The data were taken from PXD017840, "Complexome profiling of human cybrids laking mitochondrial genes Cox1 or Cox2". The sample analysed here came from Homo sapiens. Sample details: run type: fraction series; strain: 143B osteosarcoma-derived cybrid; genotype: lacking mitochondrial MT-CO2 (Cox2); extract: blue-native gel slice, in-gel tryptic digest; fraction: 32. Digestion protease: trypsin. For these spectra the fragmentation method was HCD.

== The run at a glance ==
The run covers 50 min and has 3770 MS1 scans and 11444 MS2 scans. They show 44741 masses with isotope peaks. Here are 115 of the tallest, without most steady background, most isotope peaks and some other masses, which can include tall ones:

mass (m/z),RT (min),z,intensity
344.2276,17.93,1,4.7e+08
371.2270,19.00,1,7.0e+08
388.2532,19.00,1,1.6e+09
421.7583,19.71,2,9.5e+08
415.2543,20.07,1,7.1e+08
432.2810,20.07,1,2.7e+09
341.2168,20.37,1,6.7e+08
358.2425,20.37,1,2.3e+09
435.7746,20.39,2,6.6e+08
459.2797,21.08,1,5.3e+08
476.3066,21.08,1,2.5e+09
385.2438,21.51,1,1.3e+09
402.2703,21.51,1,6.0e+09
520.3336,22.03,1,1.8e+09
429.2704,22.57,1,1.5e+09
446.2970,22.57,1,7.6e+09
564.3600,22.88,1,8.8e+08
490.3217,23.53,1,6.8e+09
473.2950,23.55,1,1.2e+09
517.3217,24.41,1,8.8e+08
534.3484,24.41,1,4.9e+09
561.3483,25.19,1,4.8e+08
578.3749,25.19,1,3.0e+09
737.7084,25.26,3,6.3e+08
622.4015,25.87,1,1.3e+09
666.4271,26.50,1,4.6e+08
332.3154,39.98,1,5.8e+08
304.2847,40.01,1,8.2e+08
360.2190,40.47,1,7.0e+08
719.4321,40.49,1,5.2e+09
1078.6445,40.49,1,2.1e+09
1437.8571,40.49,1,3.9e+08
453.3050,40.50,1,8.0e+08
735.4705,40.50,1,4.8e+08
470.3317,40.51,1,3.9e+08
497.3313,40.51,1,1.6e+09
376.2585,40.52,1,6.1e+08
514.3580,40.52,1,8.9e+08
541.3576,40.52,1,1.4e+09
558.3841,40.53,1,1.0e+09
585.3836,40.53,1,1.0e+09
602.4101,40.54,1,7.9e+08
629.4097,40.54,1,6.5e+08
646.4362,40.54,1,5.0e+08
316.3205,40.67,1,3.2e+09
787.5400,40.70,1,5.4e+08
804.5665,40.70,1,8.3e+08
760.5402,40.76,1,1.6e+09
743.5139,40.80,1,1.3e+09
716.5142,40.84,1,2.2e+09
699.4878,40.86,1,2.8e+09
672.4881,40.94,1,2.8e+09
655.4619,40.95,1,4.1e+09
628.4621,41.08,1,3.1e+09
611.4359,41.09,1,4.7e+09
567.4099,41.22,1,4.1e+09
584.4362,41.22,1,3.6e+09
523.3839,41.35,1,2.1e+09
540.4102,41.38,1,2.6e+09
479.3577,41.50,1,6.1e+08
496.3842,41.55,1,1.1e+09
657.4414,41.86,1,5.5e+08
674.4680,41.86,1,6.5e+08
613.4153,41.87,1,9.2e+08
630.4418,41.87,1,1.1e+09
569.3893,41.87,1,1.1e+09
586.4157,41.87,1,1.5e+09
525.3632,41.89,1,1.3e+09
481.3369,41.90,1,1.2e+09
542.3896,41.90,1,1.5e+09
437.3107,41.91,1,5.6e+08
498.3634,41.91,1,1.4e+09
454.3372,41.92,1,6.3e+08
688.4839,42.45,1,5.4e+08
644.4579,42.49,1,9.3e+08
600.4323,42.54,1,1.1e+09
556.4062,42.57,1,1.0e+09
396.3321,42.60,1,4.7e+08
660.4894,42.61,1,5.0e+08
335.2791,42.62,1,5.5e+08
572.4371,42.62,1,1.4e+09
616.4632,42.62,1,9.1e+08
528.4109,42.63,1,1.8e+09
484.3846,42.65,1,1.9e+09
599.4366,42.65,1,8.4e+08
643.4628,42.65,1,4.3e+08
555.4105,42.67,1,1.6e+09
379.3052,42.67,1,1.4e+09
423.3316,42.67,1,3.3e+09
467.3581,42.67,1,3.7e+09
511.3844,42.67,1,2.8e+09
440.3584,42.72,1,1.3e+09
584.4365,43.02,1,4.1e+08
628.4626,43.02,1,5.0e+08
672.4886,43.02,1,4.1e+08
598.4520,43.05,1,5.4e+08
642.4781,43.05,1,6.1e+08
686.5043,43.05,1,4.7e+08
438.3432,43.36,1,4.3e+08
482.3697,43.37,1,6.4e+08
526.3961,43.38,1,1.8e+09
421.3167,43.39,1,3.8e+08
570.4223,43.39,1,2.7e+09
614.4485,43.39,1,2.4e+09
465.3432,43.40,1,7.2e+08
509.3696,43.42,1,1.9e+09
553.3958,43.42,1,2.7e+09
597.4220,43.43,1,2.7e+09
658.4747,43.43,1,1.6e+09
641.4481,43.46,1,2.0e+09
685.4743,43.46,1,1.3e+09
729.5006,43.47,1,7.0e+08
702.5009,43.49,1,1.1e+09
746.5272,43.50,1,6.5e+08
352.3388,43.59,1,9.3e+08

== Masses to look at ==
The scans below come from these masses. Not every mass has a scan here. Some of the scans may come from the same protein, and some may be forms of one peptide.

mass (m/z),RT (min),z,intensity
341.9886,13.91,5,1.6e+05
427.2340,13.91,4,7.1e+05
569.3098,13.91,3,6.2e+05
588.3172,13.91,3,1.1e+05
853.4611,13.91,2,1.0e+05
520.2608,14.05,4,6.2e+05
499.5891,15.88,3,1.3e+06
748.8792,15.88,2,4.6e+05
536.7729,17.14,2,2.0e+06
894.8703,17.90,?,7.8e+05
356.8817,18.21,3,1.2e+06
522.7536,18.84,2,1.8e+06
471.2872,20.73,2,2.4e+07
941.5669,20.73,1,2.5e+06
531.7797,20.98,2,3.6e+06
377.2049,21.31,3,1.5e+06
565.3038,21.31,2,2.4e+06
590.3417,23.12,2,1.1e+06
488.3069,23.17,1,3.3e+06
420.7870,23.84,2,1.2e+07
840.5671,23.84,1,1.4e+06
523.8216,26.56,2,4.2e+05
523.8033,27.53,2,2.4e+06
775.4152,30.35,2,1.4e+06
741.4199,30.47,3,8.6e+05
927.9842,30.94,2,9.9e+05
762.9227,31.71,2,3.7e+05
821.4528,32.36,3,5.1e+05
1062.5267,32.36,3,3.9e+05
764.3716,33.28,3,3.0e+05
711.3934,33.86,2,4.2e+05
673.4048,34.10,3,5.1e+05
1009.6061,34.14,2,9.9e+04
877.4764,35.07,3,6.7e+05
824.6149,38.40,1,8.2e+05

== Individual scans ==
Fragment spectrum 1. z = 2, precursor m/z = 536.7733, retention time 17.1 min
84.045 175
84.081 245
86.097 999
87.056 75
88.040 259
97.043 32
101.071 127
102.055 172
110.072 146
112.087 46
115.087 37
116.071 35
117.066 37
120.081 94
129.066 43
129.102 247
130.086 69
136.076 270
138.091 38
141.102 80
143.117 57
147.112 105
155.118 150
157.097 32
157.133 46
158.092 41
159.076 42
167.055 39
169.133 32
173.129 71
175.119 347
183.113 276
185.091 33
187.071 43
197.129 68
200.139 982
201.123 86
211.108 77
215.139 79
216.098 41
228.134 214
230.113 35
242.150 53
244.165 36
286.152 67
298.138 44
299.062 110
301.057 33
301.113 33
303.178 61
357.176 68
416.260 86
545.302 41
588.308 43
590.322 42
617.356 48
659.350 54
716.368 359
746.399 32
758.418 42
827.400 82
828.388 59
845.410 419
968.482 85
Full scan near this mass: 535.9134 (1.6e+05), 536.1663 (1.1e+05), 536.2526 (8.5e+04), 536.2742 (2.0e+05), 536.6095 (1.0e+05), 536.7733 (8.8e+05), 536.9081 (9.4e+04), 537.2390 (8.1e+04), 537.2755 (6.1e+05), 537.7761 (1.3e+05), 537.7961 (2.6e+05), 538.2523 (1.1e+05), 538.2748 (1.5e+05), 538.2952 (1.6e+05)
Best match: NLEGNELQR
Estimated probability: 99%
Competing matches: none found
From: Alpha-(1,6)-fucosyltransferase (FUT8, Q9BYC5)
Fragment matches: immonium L/I (86.097), a2 (200.139), y7 (845.410), y6 (716.368), y1 (175.119), b2 (228.134), immonium E-H2O (84.045), immonium E (102.055), immonium Q (101.071), y3 (416.260), y7-H2O (827.400), b2-NH3 (211.108), a1 (87.056), b3 (357.176), y2-NH3 (286.152), y2 (303.178), y7-NH3 (828.388), y5 (659.350), LQ internal (242.150), immonium R-NH3 (112.087), EG internal (187.071), EG-CO internal (159.076), y1-NH3 (158.092), y4 (545.302), EGN internal (301.113)

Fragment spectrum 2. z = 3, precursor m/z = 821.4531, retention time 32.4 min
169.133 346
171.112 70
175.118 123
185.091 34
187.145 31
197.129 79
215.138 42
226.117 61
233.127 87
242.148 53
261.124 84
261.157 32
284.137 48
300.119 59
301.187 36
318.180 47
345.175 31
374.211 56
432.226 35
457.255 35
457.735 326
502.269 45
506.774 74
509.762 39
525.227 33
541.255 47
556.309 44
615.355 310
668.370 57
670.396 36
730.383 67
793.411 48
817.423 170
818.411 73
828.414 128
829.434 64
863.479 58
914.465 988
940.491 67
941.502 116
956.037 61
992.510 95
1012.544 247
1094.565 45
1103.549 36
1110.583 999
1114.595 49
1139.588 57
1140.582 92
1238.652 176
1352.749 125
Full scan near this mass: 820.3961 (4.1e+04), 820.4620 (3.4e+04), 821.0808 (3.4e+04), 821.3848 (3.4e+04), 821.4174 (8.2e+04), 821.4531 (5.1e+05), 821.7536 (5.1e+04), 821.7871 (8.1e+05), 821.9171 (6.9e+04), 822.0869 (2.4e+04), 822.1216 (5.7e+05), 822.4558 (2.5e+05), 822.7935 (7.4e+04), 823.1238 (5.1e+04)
Best match: KTDPWSLLAVLGAPVPSDLQAQR
Estimated probability: 99%
Competing matches: none found
From: Superkiller complex protein 2 (SKIC2, Q15477)
Fragment matches: y10 (1110.583), y8 (914.465), PV-CO internal (169.133), y8^2+ (457.735), y5 (615.355), b9 (1012.544), y12 (1238.652), b7 (828.414), b13 (1352.749), y1 (175.118), b8 (941.502), PV internal (197.129), b9^2+ (506.774), AV internal (171.112), y6 (730.383), GAP internal (226.117), PSD internal (300.119), b13-NH3^2+ (668.370), y3 (374.211), LQ internal (242.148), PW internal (284.137), PSDLQ internal (541.255), y4 (502.269), b10^2+ (556.309), PS internal (185.091), b3 (345.175)

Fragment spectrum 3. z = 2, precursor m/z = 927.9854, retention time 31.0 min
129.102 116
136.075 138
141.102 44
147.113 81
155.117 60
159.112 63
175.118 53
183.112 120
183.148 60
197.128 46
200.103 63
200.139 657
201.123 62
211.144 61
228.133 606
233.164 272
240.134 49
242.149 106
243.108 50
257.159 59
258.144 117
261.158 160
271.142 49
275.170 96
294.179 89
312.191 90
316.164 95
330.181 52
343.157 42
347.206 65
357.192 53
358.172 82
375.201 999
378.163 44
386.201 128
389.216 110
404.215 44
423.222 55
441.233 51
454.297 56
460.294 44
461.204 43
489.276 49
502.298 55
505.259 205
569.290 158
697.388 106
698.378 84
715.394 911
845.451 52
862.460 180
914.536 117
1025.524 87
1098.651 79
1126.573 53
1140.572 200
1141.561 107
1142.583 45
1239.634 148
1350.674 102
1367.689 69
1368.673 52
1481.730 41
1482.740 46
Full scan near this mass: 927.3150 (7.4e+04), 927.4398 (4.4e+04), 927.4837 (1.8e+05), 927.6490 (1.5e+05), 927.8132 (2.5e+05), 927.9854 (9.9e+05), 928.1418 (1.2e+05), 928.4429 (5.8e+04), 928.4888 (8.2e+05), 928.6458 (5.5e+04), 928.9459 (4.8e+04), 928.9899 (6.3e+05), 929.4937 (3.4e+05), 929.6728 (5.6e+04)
Best match: NLFIQVDYFPLTEQK
Estimated probability: 99%
Competing matches: none found
From: Contactin-associated protein 1 (CNTNAP1, P78357)
Fragment matches: b3 (375.201), y6 (715.394), a2 (200.139), b2 (228.133), LF-CO internal (233.164), y4 (505.259), b9 (1140.572), y7 (862.460), LF internal (261.158), PLTEQ internal (569.290), y10 (1239.634), immonium Y (136.075), y3-H2O (386.201), y2-NH3 (258.144), y1-H2O (129.102), FIQ internal (389.216), y6-H2O (697.388), IQ internal (242.149), y2 (275.170), PLT internal (312.191), PLT-H2O internal (294.179), y8 (1025.524), b6-NH3 (698.378), b3-NH3 (358.172), y1 (147.113), y11 (1367.689), a3 (347.206), PL internal (211.144), PL-CO internal (183.148), y2-H2O (257.159), y7-NH3^2+ (423.222), LFIQ internal (502.298), b3-H2O (357.192), PLTE internal (441.233), VDY internal (378.163), y3 (404.215), QVD internal (343.157)

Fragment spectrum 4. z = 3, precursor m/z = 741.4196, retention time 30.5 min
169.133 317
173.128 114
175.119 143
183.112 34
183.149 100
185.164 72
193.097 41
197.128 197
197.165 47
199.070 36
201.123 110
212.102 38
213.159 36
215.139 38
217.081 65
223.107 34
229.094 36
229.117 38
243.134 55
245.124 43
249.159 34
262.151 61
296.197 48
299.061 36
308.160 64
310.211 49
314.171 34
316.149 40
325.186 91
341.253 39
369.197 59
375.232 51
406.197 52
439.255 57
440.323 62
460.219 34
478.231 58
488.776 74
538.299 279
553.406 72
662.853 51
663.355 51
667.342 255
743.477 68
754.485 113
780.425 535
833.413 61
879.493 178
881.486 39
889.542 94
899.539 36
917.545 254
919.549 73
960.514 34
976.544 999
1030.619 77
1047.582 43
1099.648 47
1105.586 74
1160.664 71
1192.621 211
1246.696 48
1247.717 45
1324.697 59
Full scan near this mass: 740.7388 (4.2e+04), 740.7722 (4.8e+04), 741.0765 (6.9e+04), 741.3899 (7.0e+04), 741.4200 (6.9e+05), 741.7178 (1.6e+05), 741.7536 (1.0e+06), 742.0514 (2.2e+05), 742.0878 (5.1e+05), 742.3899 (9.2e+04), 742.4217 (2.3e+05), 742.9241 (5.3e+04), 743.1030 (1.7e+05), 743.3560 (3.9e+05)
Best match: KVLVLGSGYISEPVLEYLSR
Estimated probability: 99%
Competing matches: none found
From: Alpha-aminoadipic semialdehyde synthase, mitochondrial (AASS, Q9UDR5)
Fragment matches: y8 (976.544), y6 (780.425), PV-CO internal (169.133), y4 (538.299), y5 (667.342), b9 (917.545), y10 (1192.621), PV internal (197.128), y7 (879.493), y1 (175.119), IS-CO internal (173.128), b8 (754.485), IS internal (201.123), b10 (1030.619), y9 (1105.586), y8^2+ (488.776), VL-CO internal (185.164), b5 (553.406), SE internal (217.081), b4 (440.323), y2 (262.151), EPVL internal (439.255), LE internal (243.134), LEY internal (406.197), y3 (375.232), PVL internal (310.211), b12 (1246.696), b11-H2O (1099.648), y2-NH3 (245.124), y19^2+ (1047.582), b3 (341.253), LE-CO internal (215.139), b9-H2O (899.539), SE-H2O internal (199.070), VL internal (213.159), IS-H2O internal (183.112)

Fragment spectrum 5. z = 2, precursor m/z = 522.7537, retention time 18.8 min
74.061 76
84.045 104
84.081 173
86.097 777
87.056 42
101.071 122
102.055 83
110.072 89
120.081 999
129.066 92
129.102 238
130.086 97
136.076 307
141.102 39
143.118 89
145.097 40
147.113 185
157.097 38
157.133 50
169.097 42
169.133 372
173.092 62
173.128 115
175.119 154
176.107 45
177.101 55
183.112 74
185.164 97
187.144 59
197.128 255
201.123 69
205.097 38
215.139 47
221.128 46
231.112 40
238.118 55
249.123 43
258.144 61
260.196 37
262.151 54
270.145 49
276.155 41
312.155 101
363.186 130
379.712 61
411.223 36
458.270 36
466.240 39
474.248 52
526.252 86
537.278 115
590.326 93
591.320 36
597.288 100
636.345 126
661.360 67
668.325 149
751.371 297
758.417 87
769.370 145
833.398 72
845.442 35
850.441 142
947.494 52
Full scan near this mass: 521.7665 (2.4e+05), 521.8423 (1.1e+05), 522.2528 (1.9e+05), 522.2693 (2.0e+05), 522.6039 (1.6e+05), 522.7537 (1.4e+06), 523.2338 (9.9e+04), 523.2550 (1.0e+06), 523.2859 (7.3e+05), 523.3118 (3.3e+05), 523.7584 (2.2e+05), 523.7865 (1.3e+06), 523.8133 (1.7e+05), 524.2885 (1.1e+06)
Best match: AGFTAAYSEK
Estimated probability: 99%
Competing matches: none found
From: Cation-independent mannose-6-phosphate receptor (IGF2R, P11717)
Fragment matches: immonium F (120.081), immonium Y (136.076), y1-H2O (129.102), y1 (147.113), immonium K-NH3 (84.081), y6 (668.325), y7 (769.370), y3 (363.186), a2 (101.071), immonium E-H2O (84.045), y5 (597.288), y1-NH3 (130.086), b2 (129.066), y4 (526.252), immonium E (102.055), immonium T (74.061), y2-H2O (258.144), y2 (276.155)

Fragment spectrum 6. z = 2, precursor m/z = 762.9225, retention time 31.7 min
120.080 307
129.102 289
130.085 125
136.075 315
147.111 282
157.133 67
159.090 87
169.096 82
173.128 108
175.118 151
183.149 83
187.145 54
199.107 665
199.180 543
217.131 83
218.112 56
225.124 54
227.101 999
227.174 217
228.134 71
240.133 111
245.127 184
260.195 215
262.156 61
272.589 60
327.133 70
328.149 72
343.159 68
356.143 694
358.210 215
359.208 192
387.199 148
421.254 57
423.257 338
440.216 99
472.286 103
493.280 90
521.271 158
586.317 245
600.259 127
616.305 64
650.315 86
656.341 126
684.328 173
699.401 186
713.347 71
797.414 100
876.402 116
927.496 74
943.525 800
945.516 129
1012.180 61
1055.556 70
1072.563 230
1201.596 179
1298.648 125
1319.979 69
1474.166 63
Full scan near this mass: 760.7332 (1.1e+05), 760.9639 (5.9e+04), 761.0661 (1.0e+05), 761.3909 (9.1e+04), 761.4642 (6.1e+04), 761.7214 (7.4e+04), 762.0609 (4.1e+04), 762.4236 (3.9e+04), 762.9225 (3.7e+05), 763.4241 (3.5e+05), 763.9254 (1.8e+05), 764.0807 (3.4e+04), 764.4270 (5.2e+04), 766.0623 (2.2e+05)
Best match: LLPEEPFLYYLK
Estimated probability: 99%
Competing matches: none found
From: Regulator of microtubule dynamics protein 2 (RMDN2, Q96LZ7)
Fragment matches: y7 (943.525), PEE internal (356.143), a2 (199.180), y3 (423.257), immonium Y (136.075), immonium F (120.080), y1-H2O (129.102), y1 (147.111), y4 (586.317), y8 (1072.563), b2 (227.174), PFL internal (358.210), y2 (260.195), y5 (699.401), y9 (1201.596), PFLYY internal (684.328), PFLY internal (521.271), PEEPF internal (600.259), y10 (1298.648), y1-NH3 (130.085), PFLYYL internal (797.414), LYY internal (440.216), PEEPFL internal (713.347)

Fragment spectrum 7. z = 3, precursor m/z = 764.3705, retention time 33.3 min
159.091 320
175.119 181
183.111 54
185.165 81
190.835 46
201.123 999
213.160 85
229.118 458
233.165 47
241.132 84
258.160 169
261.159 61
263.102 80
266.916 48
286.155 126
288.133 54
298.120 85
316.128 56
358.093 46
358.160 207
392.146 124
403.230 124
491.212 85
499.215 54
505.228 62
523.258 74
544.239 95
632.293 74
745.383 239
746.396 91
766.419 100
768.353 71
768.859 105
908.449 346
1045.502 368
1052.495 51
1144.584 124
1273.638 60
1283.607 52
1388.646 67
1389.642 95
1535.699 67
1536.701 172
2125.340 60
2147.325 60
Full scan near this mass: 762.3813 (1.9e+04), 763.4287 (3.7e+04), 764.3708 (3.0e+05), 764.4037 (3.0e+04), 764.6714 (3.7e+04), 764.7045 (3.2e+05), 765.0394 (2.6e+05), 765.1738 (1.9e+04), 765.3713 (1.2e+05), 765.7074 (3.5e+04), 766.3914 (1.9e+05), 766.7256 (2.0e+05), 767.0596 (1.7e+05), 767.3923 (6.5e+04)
Best match: DLEWVIFDEVHYINDVER
Estimated probability: 99%
Competing matches: none found
From: Superkiller complex protein 2 (SKIC2, Q15477)
Fragment matches: a2 (201.123), b2 (229.118), y8 (1045.502), y7 (908.449), immonium W (159.091), y6 (745.383), b3 (358.160), y1 (175.119), y2-H2O (286.155), y9 (1144.584), FDE internal (392.146), y3 (403.230), y12^2+ iso1 (768.859), b4 (544.239), y11 iso1 (1389.642), FDEV internal (491.212), VI internal (213.160), EW-H2O internal (298.120), VI-CO internal (185.165), FD internal (263.102), y5 (632.293), y8^2+ (523.258), y12^2+ (768.353), y11 (1388.646), y12 (1535.699), IFDE internal (505.228), IF internal (261.159), y10 (1273.638), EW internal (316.128), EW-CO internal (288.133), IF-CO internal (233.165)

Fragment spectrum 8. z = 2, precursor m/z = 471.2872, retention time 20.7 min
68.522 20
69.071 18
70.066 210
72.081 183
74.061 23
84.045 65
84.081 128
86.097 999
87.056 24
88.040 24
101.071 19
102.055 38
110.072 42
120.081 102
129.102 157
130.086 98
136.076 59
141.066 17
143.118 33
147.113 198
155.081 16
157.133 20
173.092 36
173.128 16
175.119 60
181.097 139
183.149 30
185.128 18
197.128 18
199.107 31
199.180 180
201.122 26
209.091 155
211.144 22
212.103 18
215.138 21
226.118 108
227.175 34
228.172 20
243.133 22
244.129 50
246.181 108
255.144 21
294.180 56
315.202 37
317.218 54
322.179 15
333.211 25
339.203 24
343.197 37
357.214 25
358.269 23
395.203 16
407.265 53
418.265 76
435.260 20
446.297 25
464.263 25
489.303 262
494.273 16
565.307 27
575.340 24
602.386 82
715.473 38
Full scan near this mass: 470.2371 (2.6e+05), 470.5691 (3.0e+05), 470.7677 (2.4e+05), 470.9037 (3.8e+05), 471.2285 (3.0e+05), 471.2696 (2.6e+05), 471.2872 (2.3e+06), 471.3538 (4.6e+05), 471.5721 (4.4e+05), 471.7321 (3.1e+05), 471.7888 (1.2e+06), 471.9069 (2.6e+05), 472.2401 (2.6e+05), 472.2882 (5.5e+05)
Best match: EPLIATAVK
Estimated probability: 99%
Competing matches: none found
From: Peroxisomal membrane protein PEX14 (PEX14, O75381)
Fragment matches: immonium L/I (86.097), y5 (489.303), immonium P (70.066), y1 (147.113), immonium V (72.081), LI-CO internal (199.180), y1-H2O (129.102), b2-H2O (209.091), immonium K-NH3 (84.081), y2 (246.181), ATA-H2O internal (226.118), y1-NH3 (130.086), y6 (602.386), y4 (418.265), immonium E-H2O (84.045), y3 (317.218), ATA internal (244.129), a1 (102.055), y7 (715.473), ATAV internal (343.197), AT internal (173.092), LI internal (227.175), a2 (199.107), PL-CO internal (183.149), y4-NH3^2+ (201.122), IATA internal (357.214), immonium T (74.061), PL internal (211.144), IA-CO internal (157.133), y2-H2O (228.172), b4-H2O (435.260), IA internal (185.128), AT-H2O internal (155.081), b3-H2O (322.179)

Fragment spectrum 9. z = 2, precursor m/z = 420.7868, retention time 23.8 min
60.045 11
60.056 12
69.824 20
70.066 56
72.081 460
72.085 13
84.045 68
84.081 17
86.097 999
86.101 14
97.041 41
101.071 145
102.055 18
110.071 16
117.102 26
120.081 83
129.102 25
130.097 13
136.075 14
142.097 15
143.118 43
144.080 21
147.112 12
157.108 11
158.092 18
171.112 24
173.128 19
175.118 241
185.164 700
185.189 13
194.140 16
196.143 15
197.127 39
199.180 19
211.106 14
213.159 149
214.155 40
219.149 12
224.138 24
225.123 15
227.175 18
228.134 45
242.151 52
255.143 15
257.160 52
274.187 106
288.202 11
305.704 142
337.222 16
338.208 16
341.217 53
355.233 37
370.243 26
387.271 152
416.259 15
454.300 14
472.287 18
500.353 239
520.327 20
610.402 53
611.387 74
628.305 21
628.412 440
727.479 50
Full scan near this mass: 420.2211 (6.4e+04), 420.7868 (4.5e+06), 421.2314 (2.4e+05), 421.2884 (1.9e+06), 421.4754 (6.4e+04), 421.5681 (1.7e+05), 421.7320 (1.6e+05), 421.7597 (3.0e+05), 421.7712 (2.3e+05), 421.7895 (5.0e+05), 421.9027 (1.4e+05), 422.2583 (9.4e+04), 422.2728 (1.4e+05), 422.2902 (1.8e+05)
Best match: LVQLLVR
Estimated probability: 99%
Competing matches: none found
From: Catenin beta-1 (CTNNB1, P35222) (or a close relative)
Fragment matches: immonium L/I (86.097), a2 (185.164), immonium V (72.081), y5 (628.412), y1 (175.118), y4 (500.353), y3 (387.271), b2 (213.159), immonium Q (101.071), y2 (274.187), y5-NH3 (611.387), immonium Q-NH3 (84.045), b3 (341.217), y2-NH3 (257.160), QL internal (242.151), y6 (727.479), VQ internal (228.134), QL-CO internal (214.155), QLL internal (355.233), y3-NH3 (370.243), LL-CO internal (199.180), LL internal (227.175), y1-NH3 (158.092), b4 (454.300), y1-H2O (157.108)

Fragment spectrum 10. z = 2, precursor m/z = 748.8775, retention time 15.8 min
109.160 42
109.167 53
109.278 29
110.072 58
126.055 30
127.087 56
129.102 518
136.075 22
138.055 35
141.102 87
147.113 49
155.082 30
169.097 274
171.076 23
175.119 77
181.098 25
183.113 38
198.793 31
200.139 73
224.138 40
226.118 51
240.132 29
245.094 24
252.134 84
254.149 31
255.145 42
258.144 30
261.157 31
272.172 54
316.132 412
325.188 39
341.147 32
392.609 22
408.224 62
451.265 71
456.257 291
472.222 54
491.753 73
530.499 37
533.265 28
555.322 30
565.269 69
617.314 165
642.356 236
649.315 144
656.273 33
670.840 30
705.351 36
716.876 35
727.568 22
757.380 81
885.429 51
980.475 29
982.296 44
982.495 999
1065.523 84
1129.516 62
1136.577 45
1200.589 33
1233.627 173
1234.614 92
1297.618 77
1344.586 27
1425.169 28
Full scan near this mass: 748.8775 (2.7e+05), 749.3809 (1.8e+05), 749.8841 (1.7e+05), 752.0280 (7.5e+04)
Best match: AKPAM(ox)PQDSVPSPR
Estimated probability: 99%
Competing matches: none found
From: ATP-citrate synthase (ACLY, P53396)
Fragment matches: y9 (982.495), PAM(ox) internal (316.132), y4 (456.257), PA internal (169.097), y6 (642.356), y12-CH4SO (1233.627), y12-CH4SO^2+ (617.314), y12^2+ (649.315), PA-CO internal (141.102), y7 (757.380), y12 (1297.618), y1 (175.119), b2 (200.139), y9^2+ (491.753), b5-CH4SO (451.265), y10^2+ (565.269), y2 (272.172), PQ internal (226.118), y2-NH3 (255.145), b2-NH3 (183.113), precursor-CH4SO^2+ (716.876), PAM(ox)PQD internal (656.273), PQD internal (341.147), y5 (555.322), M(ox)P internal (245.094)

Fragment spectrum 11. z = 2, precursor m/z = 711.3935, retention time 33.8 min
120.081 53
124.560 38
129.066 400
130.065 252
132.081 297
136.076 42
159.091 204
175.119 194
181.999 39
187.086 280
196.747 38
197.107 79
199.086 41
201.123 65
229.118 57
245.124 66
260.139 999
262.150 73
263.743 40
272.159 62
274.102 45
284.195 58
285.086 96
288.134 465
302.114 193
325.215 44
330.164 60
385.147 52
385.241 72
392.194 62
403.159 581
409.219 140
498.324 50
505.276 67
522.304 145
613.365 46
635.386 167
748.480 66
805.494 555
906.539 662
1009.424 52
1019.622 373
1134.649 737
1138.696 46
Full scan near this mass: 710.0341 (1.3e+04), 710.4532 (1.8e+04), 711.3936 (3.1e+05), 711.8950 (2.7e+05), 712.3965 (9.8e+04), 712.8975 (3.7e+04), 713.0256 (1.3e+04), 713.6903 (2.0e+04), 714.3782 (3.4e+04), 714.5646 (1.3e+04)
Best match: TWDLTGLLLFSR
Estimated probability: 99%
Competing matches: none found
From: Contactin-associated protein 1 (CNTNAP1, P78357)
Fragment matches: a2 (260.139), y10 (1134.649), y8 (906.539), b3 (403.159), y7 (805.494), b2 (288.134), y9 (1019.622), immonium W (159.091), y1 (175.119), WD internal (302.114), y5 (635.386), y4 (522.304), y3 (409.219), y2 (262.150), LTGL internal (385.241), y4-NH3 (505.276), y2-NH3 (245.124), DL-CO internal (201.123), y3-NH3 (392.194), LTG internal (272.159), DLT internal (330.164), GLL internal (284.195), DL internal (229.118), immonium F (120.081), b3-H2O (385.147)

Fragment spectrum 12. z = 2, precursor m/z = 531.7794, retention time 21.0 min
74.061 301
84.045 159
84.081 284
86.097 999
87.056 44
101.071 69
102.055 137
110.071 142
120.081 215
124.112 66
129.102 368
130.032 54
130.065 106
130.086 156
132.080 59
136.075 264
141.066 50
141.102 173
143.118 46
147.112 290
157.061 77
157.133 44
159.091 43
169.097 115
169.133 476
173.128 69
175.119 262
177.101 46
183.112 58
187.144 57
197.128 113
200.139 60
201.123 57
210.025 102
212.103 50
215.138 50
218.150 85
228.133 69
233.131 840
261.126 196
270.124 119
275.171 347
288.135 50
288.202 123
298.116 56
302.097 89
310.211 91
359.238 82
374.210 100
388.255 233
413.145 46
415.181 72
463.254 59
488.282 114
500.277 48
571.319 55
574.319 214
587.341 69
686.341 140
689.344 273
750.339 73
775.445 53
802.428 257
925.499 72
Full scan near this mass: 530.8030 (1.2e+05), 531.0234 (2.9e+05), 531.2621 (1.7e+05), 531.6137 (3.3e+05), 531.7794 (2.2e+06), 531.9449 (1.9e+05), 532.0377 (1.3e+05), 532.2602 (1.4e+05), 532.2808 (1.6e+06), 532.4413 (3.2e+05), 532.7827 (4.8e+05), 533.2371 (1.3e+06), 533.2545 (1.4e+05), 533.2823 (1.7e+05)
Best match: M(ox)LLDGEIGAK
Estimated probability: 99%
Competing matches: none found
From: Alpha-aminoadipic semialdehyde synthase, mitochondrial (AASS, Q9UDR5)
Fragment matches: immonium L/I (86.097), a2 (233.131), y1-H2O (129.102), y3 (275.171), y1 (147.112), immonium K-NH3 (84.081), y7 (689.344), y8 (802.428), y4 (388.255), y6 (574.319), b2 (261.126), immonium E-H2O (84.045), y1-NH3 (130.086), immonium E (102.055), b2-CH4SO (197.128), b3 (374.210), b3-CH4SO (310.211), DGE internal (302.097), y2 (218.150), LDGE internal (415.181), y2-H2O (200.139), y2-NH3 (201.123)

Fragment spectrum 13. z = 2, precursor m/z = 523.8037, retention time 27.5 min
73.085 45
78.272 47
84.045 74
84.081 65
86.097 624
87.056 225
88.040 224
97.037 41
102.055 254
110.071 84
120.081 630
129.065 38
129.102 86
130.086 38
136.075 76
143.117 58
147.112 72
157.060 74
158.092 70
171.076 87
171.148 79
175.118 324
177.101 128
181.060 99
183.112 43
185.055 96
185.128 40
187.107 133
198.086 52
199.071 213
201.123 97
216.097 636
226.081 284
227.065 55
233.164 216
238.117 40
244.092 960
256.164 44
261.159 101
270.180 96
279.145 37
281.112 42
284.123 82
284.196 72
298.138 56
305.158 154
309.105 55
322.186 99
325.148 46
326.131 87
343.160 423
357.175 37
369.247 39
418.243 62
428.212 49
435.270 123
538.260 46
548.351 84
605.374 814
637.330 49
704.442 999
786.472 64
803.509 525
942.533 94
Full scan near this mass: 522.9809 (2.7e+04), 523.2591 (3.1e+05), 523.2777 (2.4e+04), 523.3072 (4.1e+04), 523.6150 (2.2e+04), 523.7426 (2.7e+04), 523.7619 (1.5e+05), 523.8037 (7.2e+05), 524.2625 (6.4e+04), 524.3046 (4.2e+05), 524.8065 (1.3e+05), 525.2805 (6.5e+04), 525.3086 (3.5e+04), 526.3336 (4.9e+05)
Best match: NEVVGLIFR
Estimated probability: 99%
Competing matches: none found
From: Outer mitochondrial transmembrane helix translocase (ATAD1, Q8NBU5)
Fragment matches: y6 (704.442), b2 (244.092), y5 (605.374), a2 (216.097), immonium F (120.081), immonium L/I (86.097), y7 (803.509), b3 (343.160), y1 (175.118), b2-H2O (226.081), immonium E (102.055), a1 (87.056), IF-CO internal (233.164), y2-NH3 (305.158), y3 (435.270), IF internal (261.159), y2 (322.186), VGL internal (270.180), b3-NH3 (326.131), y4 (548.351), immonium E-H2O (84.045), GLI internal (284.196), y1-NH3 (158.092), y3-NH3 (418.243), b2-NH3 (227.065), b3-H2O (325.148), VVG internal (256.164), VVGL internal (369.247)

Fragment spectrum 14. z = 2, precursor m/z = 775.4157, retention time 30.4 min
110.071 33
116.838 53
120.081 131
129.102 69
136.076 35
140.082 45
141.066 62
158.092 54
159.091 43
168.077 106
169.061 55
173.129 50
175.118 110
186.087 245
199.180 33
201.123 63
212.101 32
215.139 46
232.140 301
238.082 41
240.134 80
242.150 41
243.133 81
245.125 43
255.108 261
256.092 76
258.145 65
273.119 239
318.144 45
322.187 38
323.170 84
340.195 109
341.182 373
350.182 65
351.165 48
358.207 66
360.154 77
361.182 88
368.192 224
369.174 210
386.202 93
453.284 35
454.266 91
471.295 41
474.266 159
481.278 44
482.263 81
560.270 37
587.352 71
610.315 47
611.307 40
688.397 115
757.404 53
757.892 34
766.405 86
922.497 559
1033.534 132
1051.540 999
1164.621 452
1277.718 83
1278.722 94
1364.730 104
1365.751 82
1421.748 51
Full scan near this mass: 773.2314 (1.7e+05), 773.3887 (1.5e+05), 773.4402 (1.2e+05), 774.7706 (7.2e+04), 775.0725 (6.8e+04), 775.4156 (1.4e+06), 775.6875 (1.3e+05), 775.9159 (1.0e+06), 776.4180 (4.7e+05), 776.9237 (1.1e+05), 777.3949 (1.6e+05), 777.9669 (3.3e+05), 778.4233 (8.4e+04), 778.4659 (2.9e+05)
Best match: QGSLIEFSTILEGR
Estimated probability: 99%
Competing matches: none found
From: Wolframin (WFS1, O76024)
Fragment matches: y9 (1051.540), y8 (922.497), y10 (1164.621), y2 (232.140), b3-H2O (255.108), b2 (186.087), b3 (273.119), b4-H2O (368.192), b4-NH3 (369.174), y4 (474.266), y9-H2O (1033.534), immonium F (120.081), y6 (688.397), y1 (175.118), b2-H2O (168.077), y12 (1364.730), y11 iso1 (1278.722), b4 (386.202), y3 (361.182), precursor-H2O^2+ (766.405), y11 (1277.718), b5-NH3 (482.263), IE internal (243.133), GSL-H2O internal (240.134), b3-NH3 (256.092), y5 (587.352), a4 (358.207), GSL internal (258.145), SL internal (201.123), b2-NH3 (169.061), a2 (158.092), y13 (1421.748), SL-CO internal (173.129), b6-H2O (610.315), TI internal (215.139), b5-H2O (481.278), a3 (245.125), b6-NH3 (611.307)

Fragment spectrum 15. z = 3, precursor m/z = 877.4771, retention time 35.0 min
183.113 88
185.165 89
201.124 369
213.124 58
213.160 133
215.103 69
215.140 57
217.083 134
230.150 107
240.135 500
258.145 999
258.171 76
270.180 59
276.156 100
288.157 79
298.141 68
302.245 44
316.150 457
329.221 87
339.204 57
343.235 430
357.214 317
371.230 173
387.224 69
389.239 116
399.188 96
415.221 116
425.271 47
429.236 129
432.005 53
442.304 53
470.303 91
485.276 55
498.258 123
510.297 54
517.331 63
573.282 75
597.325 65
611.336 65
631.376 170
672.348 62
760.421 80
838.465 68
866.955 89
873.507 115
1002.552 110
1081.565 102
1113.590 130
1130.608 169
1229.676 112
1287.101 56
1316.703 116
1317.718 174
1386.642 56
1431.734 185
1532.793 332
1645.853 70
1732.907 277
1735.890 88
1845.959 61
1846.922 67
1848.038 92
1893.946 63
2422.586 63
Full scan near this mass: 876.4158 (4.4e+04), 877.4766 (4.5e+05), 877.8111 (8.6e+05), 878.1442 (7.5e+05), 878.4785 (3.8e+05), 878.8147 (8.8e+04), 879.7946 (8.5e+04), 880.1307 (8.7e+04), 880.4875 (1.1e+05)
Best match: ISGLVTDVISLTDSVQELENKIEK
Estimated probability: 99%
Competing matches: none found
From: Inhibitor of nuclear factor kappa-B kinase-interacting protein (IKBIP, Q70UQ0)
Fragment matches: b3 (258.145), b3-H2O (240.135), VTD internal (316.150), a4 (343.235), b2 (201.124), y13 (1532.793), SGLV internal (357.214), y15 (1732.907), y12 (1431.734), y11 iso1 (1317.718), b4 (371.230), y5 (631.376), y9 (1130.608), TD internal (217.083), LV internal (213.160), y9-NH3 (1113.590), LVTD internal (429.236), y3 (389.239), y11 (1316.703), VTDV internal (415.221), y7 (873.507), y10 (1229.676), y8 (1002.552), a3 (230.150), y2 (276.156), b5 (470.303), y15^2+ (866.955), LV-CO internal (185.165), b2-H2O (183.113), y6 (760.421), y14 (1645.853), DV internal (215.103), VTD-H2O internal (298.141), y4 (517.331), y16 (1845.959), GLV internal (270.180), LT internal (215.140), a5 (442.304)

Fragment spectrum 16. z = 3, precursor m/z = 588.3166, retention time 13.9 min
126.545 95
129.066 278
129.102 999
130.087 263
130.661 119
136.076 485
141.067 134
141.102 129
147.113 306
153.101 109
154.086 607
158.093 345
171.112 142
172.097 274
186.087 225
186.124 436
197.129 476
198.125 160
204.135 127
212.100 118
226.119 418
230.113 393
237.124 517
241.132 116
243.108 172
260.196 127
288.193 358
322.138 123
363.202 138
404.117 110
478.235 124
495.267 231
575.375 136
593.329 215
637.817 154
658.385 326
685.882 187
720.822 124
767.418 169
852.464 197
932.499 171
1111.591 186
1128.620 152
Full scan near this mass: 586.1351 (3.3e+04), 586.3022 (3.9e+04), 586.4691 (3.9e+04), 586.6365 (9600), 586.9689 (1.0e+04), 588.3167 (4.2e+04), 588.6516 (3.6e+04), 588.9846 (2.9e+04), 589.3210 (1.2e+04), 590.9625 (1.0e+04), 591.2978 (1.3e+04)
Best match: GATYGKPVHH(cam)GVNQLK
Estimated probability: 70%
Competing matches: other [30%]
From: Large ribosomal subunit protein eL15 (RPL15, P61313), if the peptide is right
Fragment matches: y1-H2O (129.102), immonium Y (136.076), b3 (230.113), y6 (658.385), y1 (147.113), b2 (129.066), y1-NH3 (130.087), y8^2+ (495.267), y10^2+ (593.329), y7 (852.464), y12^2+ (685.882), y13^2+ (767.418), y2 (260.196), TYG internal (322.138), b3-H2O (212.100)

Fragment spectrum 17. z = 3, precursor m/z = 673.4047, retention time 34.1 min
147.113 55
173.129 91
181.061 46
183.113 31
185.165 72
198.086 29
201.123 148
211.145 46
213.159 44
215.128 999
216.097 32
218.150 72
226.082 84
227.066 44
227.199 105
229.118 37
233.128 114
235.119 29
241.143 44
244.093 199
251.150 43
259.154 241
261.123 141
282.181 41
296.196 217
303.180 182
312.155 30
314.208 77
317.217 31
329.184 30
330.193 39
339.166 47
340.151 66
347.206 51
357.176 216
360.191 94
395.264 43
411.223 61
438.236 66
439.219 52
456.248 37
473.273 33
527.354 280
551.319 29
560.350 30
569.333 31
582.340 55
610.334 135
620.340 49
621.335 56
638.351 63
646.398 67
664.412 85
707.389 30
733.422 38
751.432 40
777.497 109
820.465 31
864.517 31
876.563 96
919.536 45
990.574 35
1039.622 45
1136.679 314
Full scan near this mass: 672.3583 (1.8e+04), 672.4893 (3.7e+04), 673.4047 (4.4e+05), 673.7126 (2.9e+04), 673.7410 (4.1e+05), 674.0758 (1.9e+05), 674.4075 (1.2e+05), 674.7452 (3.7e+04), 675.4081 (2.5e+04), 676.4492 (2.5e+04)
Best match: QDLVISLLPYVLHPLVAK
Estimated probability: 99%
Competing matches: none found
From: Alpha-aminoadipic semialdehyde synthase, mitochondrial (AASS, Q9UDR5)
Fragment matches: y10 (1136.679), y5 (527.354), ISL-H2O internal (296.196), b3 (357.176), b2 (244.093), y2-NH3 (201.123), PYVLH internal (610.334), y7 (777.497), y8 (876.563), PYV internal (360.191), y6 (664.412), b2-H2O (226.082), ISL internal (314.208), y2 (218.150), b4-H2O (438.236), b3-NH3 (340.151), b6-H2O (638.351), y1 (147.113), b4-NH3 (439.219), b3-H2O (339.166), y9 (1039.622), b2-NH3 (227.066), b7-H2O (751.432), b4 (456.248), LPYV internal (473.273), a2 (216.097), y3 (317.217), b5 (569.333), b8-H2O (864.517), PYVLHP internal (707.389), a3 (329.184), b5-H2O (551.319)

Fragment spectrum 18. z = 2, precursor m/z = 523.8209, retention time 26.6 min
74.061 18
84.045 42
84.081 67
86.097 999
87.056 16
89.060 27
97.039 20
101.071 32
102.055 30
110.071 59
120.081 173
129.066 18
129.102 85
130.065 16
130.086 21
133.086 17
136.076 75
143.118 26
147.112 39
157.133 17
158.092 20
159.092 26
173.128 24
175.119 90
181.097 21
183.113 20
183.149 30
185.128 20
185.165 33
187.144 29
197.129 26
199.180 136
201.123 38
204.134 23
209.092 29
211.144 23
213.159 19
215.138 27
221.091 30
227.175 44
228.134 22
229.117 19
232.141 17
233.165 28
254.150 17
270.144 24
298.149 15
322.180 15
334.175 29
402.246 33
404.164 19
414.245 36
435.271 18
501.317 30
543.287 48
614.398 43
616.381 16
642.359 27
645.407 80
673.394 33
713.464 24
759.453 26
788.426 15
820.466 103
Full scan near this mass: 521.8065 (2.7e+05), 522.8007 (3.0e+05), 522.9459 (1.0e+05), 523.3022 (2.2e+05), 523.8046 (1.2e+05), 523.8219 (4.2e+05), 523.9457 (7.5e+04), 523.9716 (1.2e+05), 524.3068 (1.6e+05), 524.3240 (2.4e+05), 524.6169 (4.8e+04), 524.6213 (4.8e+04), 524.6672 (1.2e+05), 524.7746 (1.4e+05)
Best match: LIFGTLVQR
Estimated probability: 95%
Competing matches: none found
From: Sorting nexin-19 (SNX19, Q92543)
Fragment matches: immonium L/I (86.097), immonium F (120.081), a2 (199.180), y7 (820.466), y1 (175.119), b2 (227.175), immonium Q-NH3 (84.045), y3 (402.246), y6 (673.394), LV-CO internal (185.165), immonium Q (101.071), TL-CO internal (187.144), TL internal (215.138), TL-H2O internal (197.129), VQ internal (228.134), y1-NH3 (158.092), LV internal (213.159), immonium T (74.061), y5 (616.381)

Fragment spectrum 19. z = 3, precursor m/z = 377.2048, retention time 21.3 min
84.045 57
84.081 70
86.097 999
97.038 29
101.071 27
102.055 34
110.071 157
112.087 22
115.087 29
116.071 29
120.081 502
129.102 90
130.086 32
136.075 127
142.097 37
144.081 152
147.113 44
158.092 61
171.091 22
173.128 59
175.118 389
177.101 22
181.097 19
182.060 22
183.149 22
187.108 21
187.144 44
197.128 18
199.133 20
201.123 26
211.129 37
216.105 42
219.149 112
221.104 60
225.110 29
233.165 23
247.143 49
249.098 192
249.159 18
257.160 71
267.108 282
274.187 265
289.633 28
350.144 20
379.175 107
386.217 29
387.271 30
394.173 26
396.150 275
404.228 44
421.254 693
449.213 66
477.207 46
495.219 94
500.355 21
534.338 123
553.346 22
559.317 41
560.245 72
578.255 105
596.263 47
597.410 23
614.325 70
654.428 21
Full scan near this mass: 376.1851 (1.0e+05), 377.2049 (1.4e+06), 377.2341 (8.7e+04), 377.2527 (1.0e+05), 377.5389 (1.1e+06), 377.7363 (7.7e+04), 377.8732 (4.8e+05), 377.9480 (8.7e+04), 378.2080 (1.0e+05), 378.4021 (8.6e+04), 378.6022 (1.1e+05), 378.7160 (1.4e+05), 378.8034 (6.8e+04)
Best match: EHEVTIFVR
Estimated probability: 99%
Competing matches: none found
From: ATP-citrate synthase (ACLY, P53396)
Fragment matches: immonium L/I (86.097), y3 (421.254), immonium F (120.081), y1 (175.118), b2 (267.108), b3 (396.150), y2 (274.187), b2-H2O (249.098), immonium H (110.071), y4 (534.338), FV-CO internal (219.149), b5-H2O (578.255), b4 (495.219), y2-NH3 (257.160), y1-NH3 (158.092), VT-CO internal (173.128), immonium E-H2O (84.045), FV internal (247.143), b5 (596.263), b4-H2O (477.207), y3-NH3 (404.228), y3^2+ (211.129), a1 (102.055), b5-H2O^2+ (289.633), VT internal (201.123), immonium R-NH3 (112.087)

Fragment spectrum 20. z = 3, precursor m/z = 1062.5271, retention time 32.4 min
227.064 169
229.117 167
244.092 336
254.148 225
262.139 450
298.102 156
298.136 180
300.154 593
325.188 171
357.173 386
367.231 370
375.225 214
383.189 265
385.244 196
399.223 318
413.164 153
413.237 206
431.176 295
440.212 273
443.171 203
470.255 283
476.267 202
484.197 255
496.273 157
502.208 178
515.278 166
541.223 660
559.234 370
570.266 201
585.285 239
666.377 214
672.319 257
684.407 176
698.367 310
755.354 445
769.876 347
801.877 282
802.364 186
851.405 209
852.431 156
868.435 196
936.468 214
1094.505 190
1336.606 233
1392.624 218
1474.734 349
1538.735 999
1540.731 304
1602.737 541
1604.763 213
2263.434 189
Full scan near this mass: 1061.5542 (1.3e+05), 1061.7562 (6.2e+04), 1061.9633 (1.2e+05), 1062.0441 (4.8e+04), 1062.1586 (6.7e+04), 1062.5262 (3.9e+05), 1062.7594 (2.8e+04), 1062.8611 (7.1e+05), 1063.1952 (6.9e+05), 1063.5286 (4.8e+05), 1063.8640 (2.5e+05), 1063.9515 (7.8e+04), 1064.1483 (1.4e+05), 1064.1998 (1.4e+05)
Best match: SVEDAGITIIGELGLDPGLDHM(ox)LAM(ox)ETIDK
Estimated probability: 90%
Competing matches: none found
From: Alpha-aminoadipic semialdehyde synthase, mitochondrial (AASS, Q9UDR5)
Fragment matches: b6-H2O (541.223), IGE internal (300.154), y14 (1602.737), y2 (262.139), b8-H2O (755.354), DAGI internal (357.173), b6 (559.234), y14-CH4SO^2+ (769.876), DAG internal (244.092), LGLD internal (399.223), b4 (431.176), y14^2+ (801.877), GLDP internal (383.189), b7 (672.319), y3 (375.225), y8 (936.468), IIGE internal (413.237), y4 (476.267), GITI internal (385.244), b9-H2O (868.435), b3-H2O (298.136), b5 (502.208), b4-H2O (413.164)

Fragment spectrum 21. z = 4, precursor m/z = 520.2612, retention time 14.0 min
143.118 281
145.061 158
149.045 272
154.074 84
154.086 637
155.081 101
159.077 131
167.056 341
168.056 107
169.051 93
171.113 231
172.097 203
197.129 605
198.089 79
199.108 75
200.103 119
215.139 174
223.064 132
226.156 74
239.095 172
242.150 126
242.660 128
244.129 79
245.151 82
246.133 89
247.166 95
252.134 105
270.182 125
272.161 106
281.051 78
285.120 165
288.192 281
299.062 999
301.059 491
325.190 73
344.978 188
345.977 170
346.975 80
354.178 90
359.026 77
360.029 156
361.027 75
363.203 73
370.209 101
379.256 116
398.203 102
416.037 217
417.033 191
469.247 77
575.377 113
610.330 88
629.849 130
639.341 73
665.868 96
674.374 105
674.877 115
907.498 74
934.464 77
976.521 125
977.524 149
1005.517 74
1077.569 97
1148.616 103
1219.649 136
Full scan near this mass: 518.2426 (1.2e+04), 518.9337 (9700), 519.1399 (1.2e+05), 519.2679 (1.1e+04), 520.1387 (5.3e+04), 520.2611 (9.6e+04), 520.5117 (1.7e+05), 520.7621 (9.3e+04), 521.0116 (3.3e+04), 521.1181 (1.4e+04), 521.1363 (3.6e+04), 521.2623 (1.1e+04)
Best match: no reliable match

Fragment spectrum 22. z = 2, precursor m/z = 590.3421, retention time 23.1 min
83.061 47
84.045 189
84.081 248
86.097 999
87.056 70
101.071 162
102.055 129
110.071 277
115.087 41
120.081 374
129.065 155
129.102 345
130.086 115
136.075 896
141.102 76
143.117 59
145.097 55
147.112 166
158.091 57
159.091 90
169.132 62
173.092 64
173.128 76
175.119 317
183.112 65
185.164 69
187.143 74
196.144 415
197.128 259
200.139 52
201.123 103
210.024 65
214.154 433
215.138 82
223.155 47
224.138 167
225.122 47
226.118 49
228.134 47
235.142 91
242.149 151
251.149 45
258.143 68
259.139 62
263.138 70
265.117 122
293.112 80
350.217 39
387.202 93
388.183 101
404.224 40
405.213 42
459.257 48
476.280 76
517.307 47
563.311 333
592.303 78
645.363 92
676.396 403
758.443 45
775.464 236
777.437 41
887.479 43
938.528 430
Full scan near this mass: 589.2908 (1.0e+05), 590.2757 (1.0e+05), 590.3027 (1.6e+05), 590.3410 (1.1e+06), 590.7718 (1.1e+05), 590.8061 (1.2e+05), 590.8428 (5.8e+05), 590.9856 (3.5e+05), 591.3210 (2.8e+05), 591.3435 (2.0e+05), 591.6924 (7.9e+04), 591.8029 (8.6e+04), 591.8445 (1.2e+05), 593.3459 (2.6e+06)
Best match: QIYVISTVTR
Estimated probability: 99%
Competing matches: none found
From: Superkiller complex protein 2 (SKIC2, Q15477)
Fragment matches: immonium L/I (86.097), immonium Y (136.075), a2 (214.154), y8 (938.528), y6 (676.396), y5 (563.311), y1 (175.119), y7 (775.464), immonium Q-NH3 (84.045), b2-H2O (224.138), a1 (101.071), b2 (242.149), IS internal (201.123), b3-NH3 (388.183), b3-H2O (387.202), YV-CO internal (235.142), y4 (476.280), IS-CO internal (173.128), YV internal (263.138), IS-H2O internal (183.112), y2-NH3 (259.139), y1-NH3 (158.091), y4-NH3 (459.257), b2-NH3 (225.122), y9-H2O^2+ (517.307), y7-NH3 (758.443), b8-NH3 (887.479), b3 (405.213)

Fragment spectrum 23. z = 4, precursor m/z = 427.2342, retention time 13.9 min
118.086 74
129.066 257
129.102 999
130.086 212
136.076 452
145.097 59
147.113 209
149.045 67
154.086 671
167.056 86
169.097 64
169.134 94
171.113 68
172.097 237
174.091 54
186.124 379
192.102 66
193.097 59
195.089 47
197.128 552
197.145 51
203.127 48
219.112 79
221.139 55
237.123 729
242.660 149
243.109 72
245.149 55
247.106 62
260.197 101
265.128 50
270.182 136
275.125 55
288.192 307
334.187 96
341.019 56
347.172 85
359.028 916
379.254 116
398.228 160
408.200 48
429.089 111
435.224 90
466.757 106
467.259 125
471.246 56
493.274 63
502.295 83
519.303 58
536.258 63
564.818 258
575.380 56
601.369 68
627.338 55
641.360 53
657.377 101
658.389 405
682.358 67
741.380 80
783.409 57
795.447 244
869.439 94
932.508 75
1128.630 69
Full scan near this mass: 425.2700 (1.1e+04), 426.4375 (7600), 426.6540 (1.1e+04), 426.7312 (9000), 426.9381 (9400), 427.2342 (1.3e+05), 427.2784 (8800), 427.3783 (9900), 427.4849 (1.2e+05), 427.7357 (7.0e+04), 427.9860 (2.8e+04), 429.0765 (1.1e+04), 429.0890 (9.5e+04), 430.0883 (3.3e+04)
Best match: GATYGKPVHHGVNQLK
Estimated probability: 99%
Competing matches: none found
From: Large ribosomal subunit protein eL15 (RPL15, P61313)
Fragment matches: y1-H2O (129.102), immonium Y (136.076), y6 (658.389), y10^2+ (564.818), b2 (129.066), y7 (795.447), y1-NH3 (130.086), y1 (147.113), y7^2+ (398.228), y8^2+ iso1 (467.259), y8^2+ (466.757), y12^2+ (657.377), y2 (260.197), PVH internal (334.187), y4 (502.295), y8 (932.508), y10 (1128.630), y5 (601.369), PVHH internal (471.246), PVHHGV internal (627.338), y6-NH3 (641.360), HGVN internal (408.200)

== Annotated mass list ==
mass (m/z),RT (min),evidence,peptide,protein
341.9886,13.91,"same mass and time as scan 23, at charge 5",GATYGKPVHHGVNQLK,RPL15
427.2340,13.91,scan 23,GATYGKPVHHGVNQLK,RPL15
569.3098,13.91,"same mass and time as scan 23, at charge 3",GATYGKPVHHGVNQLK,RPL15
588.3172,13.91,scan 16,GATYGKPVHH(cam)GVNQLK (uncertain),"RPL15, if the peptide is right"
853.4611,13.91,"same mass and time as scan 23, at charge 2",GATYGKPVHHGVNQLK,RPL15
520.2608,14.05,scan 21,unknown,-
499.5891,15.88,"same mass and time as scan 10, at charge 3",AKPAM(ox)PQDSVPSPR,ACLY
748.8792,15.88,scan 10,AKPAM(ox)PQDSVPSPR,ACLY
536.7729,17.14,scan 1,NLEGNELQR,FUT8
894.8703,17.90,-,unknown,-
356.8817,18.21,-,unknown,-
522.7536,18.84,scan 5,AGFTAAYSEK,IGF2R
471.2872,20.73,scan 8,EPLIATAVK,PEX14
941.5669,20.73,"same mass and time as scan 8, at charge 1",EPLIATAVK,PEX14
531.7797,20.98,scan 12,M(ox)LLDGEIGAK,AASS
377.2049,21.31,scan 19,EHEVTIFVR,ACLY
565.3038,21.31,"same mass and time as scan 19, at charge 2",EHEVTIFVR,ACLY
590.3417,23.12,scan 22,QIYVISTVTR,SKIC2
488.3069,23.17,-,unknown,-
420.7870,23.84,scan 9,LVQLLVR,CTNNB1 (or a close relative)
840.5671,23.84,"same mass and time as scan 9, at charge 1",LVQLLVR,CTNNB1 (or a close relative)
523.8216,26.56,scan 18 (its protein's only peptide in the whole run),LIFGTLVQR,SNX19 (rests on one peptide)
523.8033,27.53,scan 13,NEVVGLIFR,ATAD1
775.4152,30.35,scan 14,QGSLIEFSTILEGR,WFS1
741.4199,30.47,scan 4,KVLVLGSGYISEPVLEYLSR,AASS
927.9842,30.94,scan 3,NLFIQVDYFPLTEQK,CNTNAP1
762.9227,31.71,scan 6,LLPEEPFLYYLK,RMDN2
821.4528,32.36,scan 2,KTDPWSLLAVLGAPVPSDLQAQR,SKIC2
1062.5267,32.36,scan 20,SVEDAGITIIGELGLDPGLDHM(ox)LAM(ox)ETIDK,AASS
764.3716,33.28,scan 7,DLEWVIFDEVHYINDVER,SKIC2
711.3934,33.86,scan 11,TWDLTGLLLFSR,CNTNAP1
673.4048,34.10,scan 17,QDLVISLLPYVLHPLVAK,AASS
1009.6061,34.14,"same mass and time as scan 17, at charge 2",QDLVISLLPYVLHPLVAK,AASS
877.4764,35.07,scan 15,ISGLVTDVISLTDSVQELENKIEK,IKBIP
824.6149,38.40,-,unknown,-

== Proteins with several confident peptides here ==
- Scans 2, 7 and 22: 3 peptides of Superkiller complex protein 2 (SKIC2, Q15477). These scans cover residues 84-106, 416-433 and 474-483 of its 1246 residues.
- Scans 3 and 11: 2 peptides of Contactin-associated protein 1 (CNTNAP1, P78357). These scans cover residues 391-402 and 1154-1168 of its 1384 residues.
- Scans 4, 12, 17 and 20: 4 peptides of Alpha-aminoadipic semialdehyde synthase, mitochondrial (AASS, Q9UDR5). These scans cover residues 482-501, 547-564, 589-618 and 884-893 of its 926 residues.
- Scans 10 and 19: 2 peptides of ATP-citrate synthase (ACLY, P53396). These scans cover residues 370-378 and 470-483 of its 1101 residues.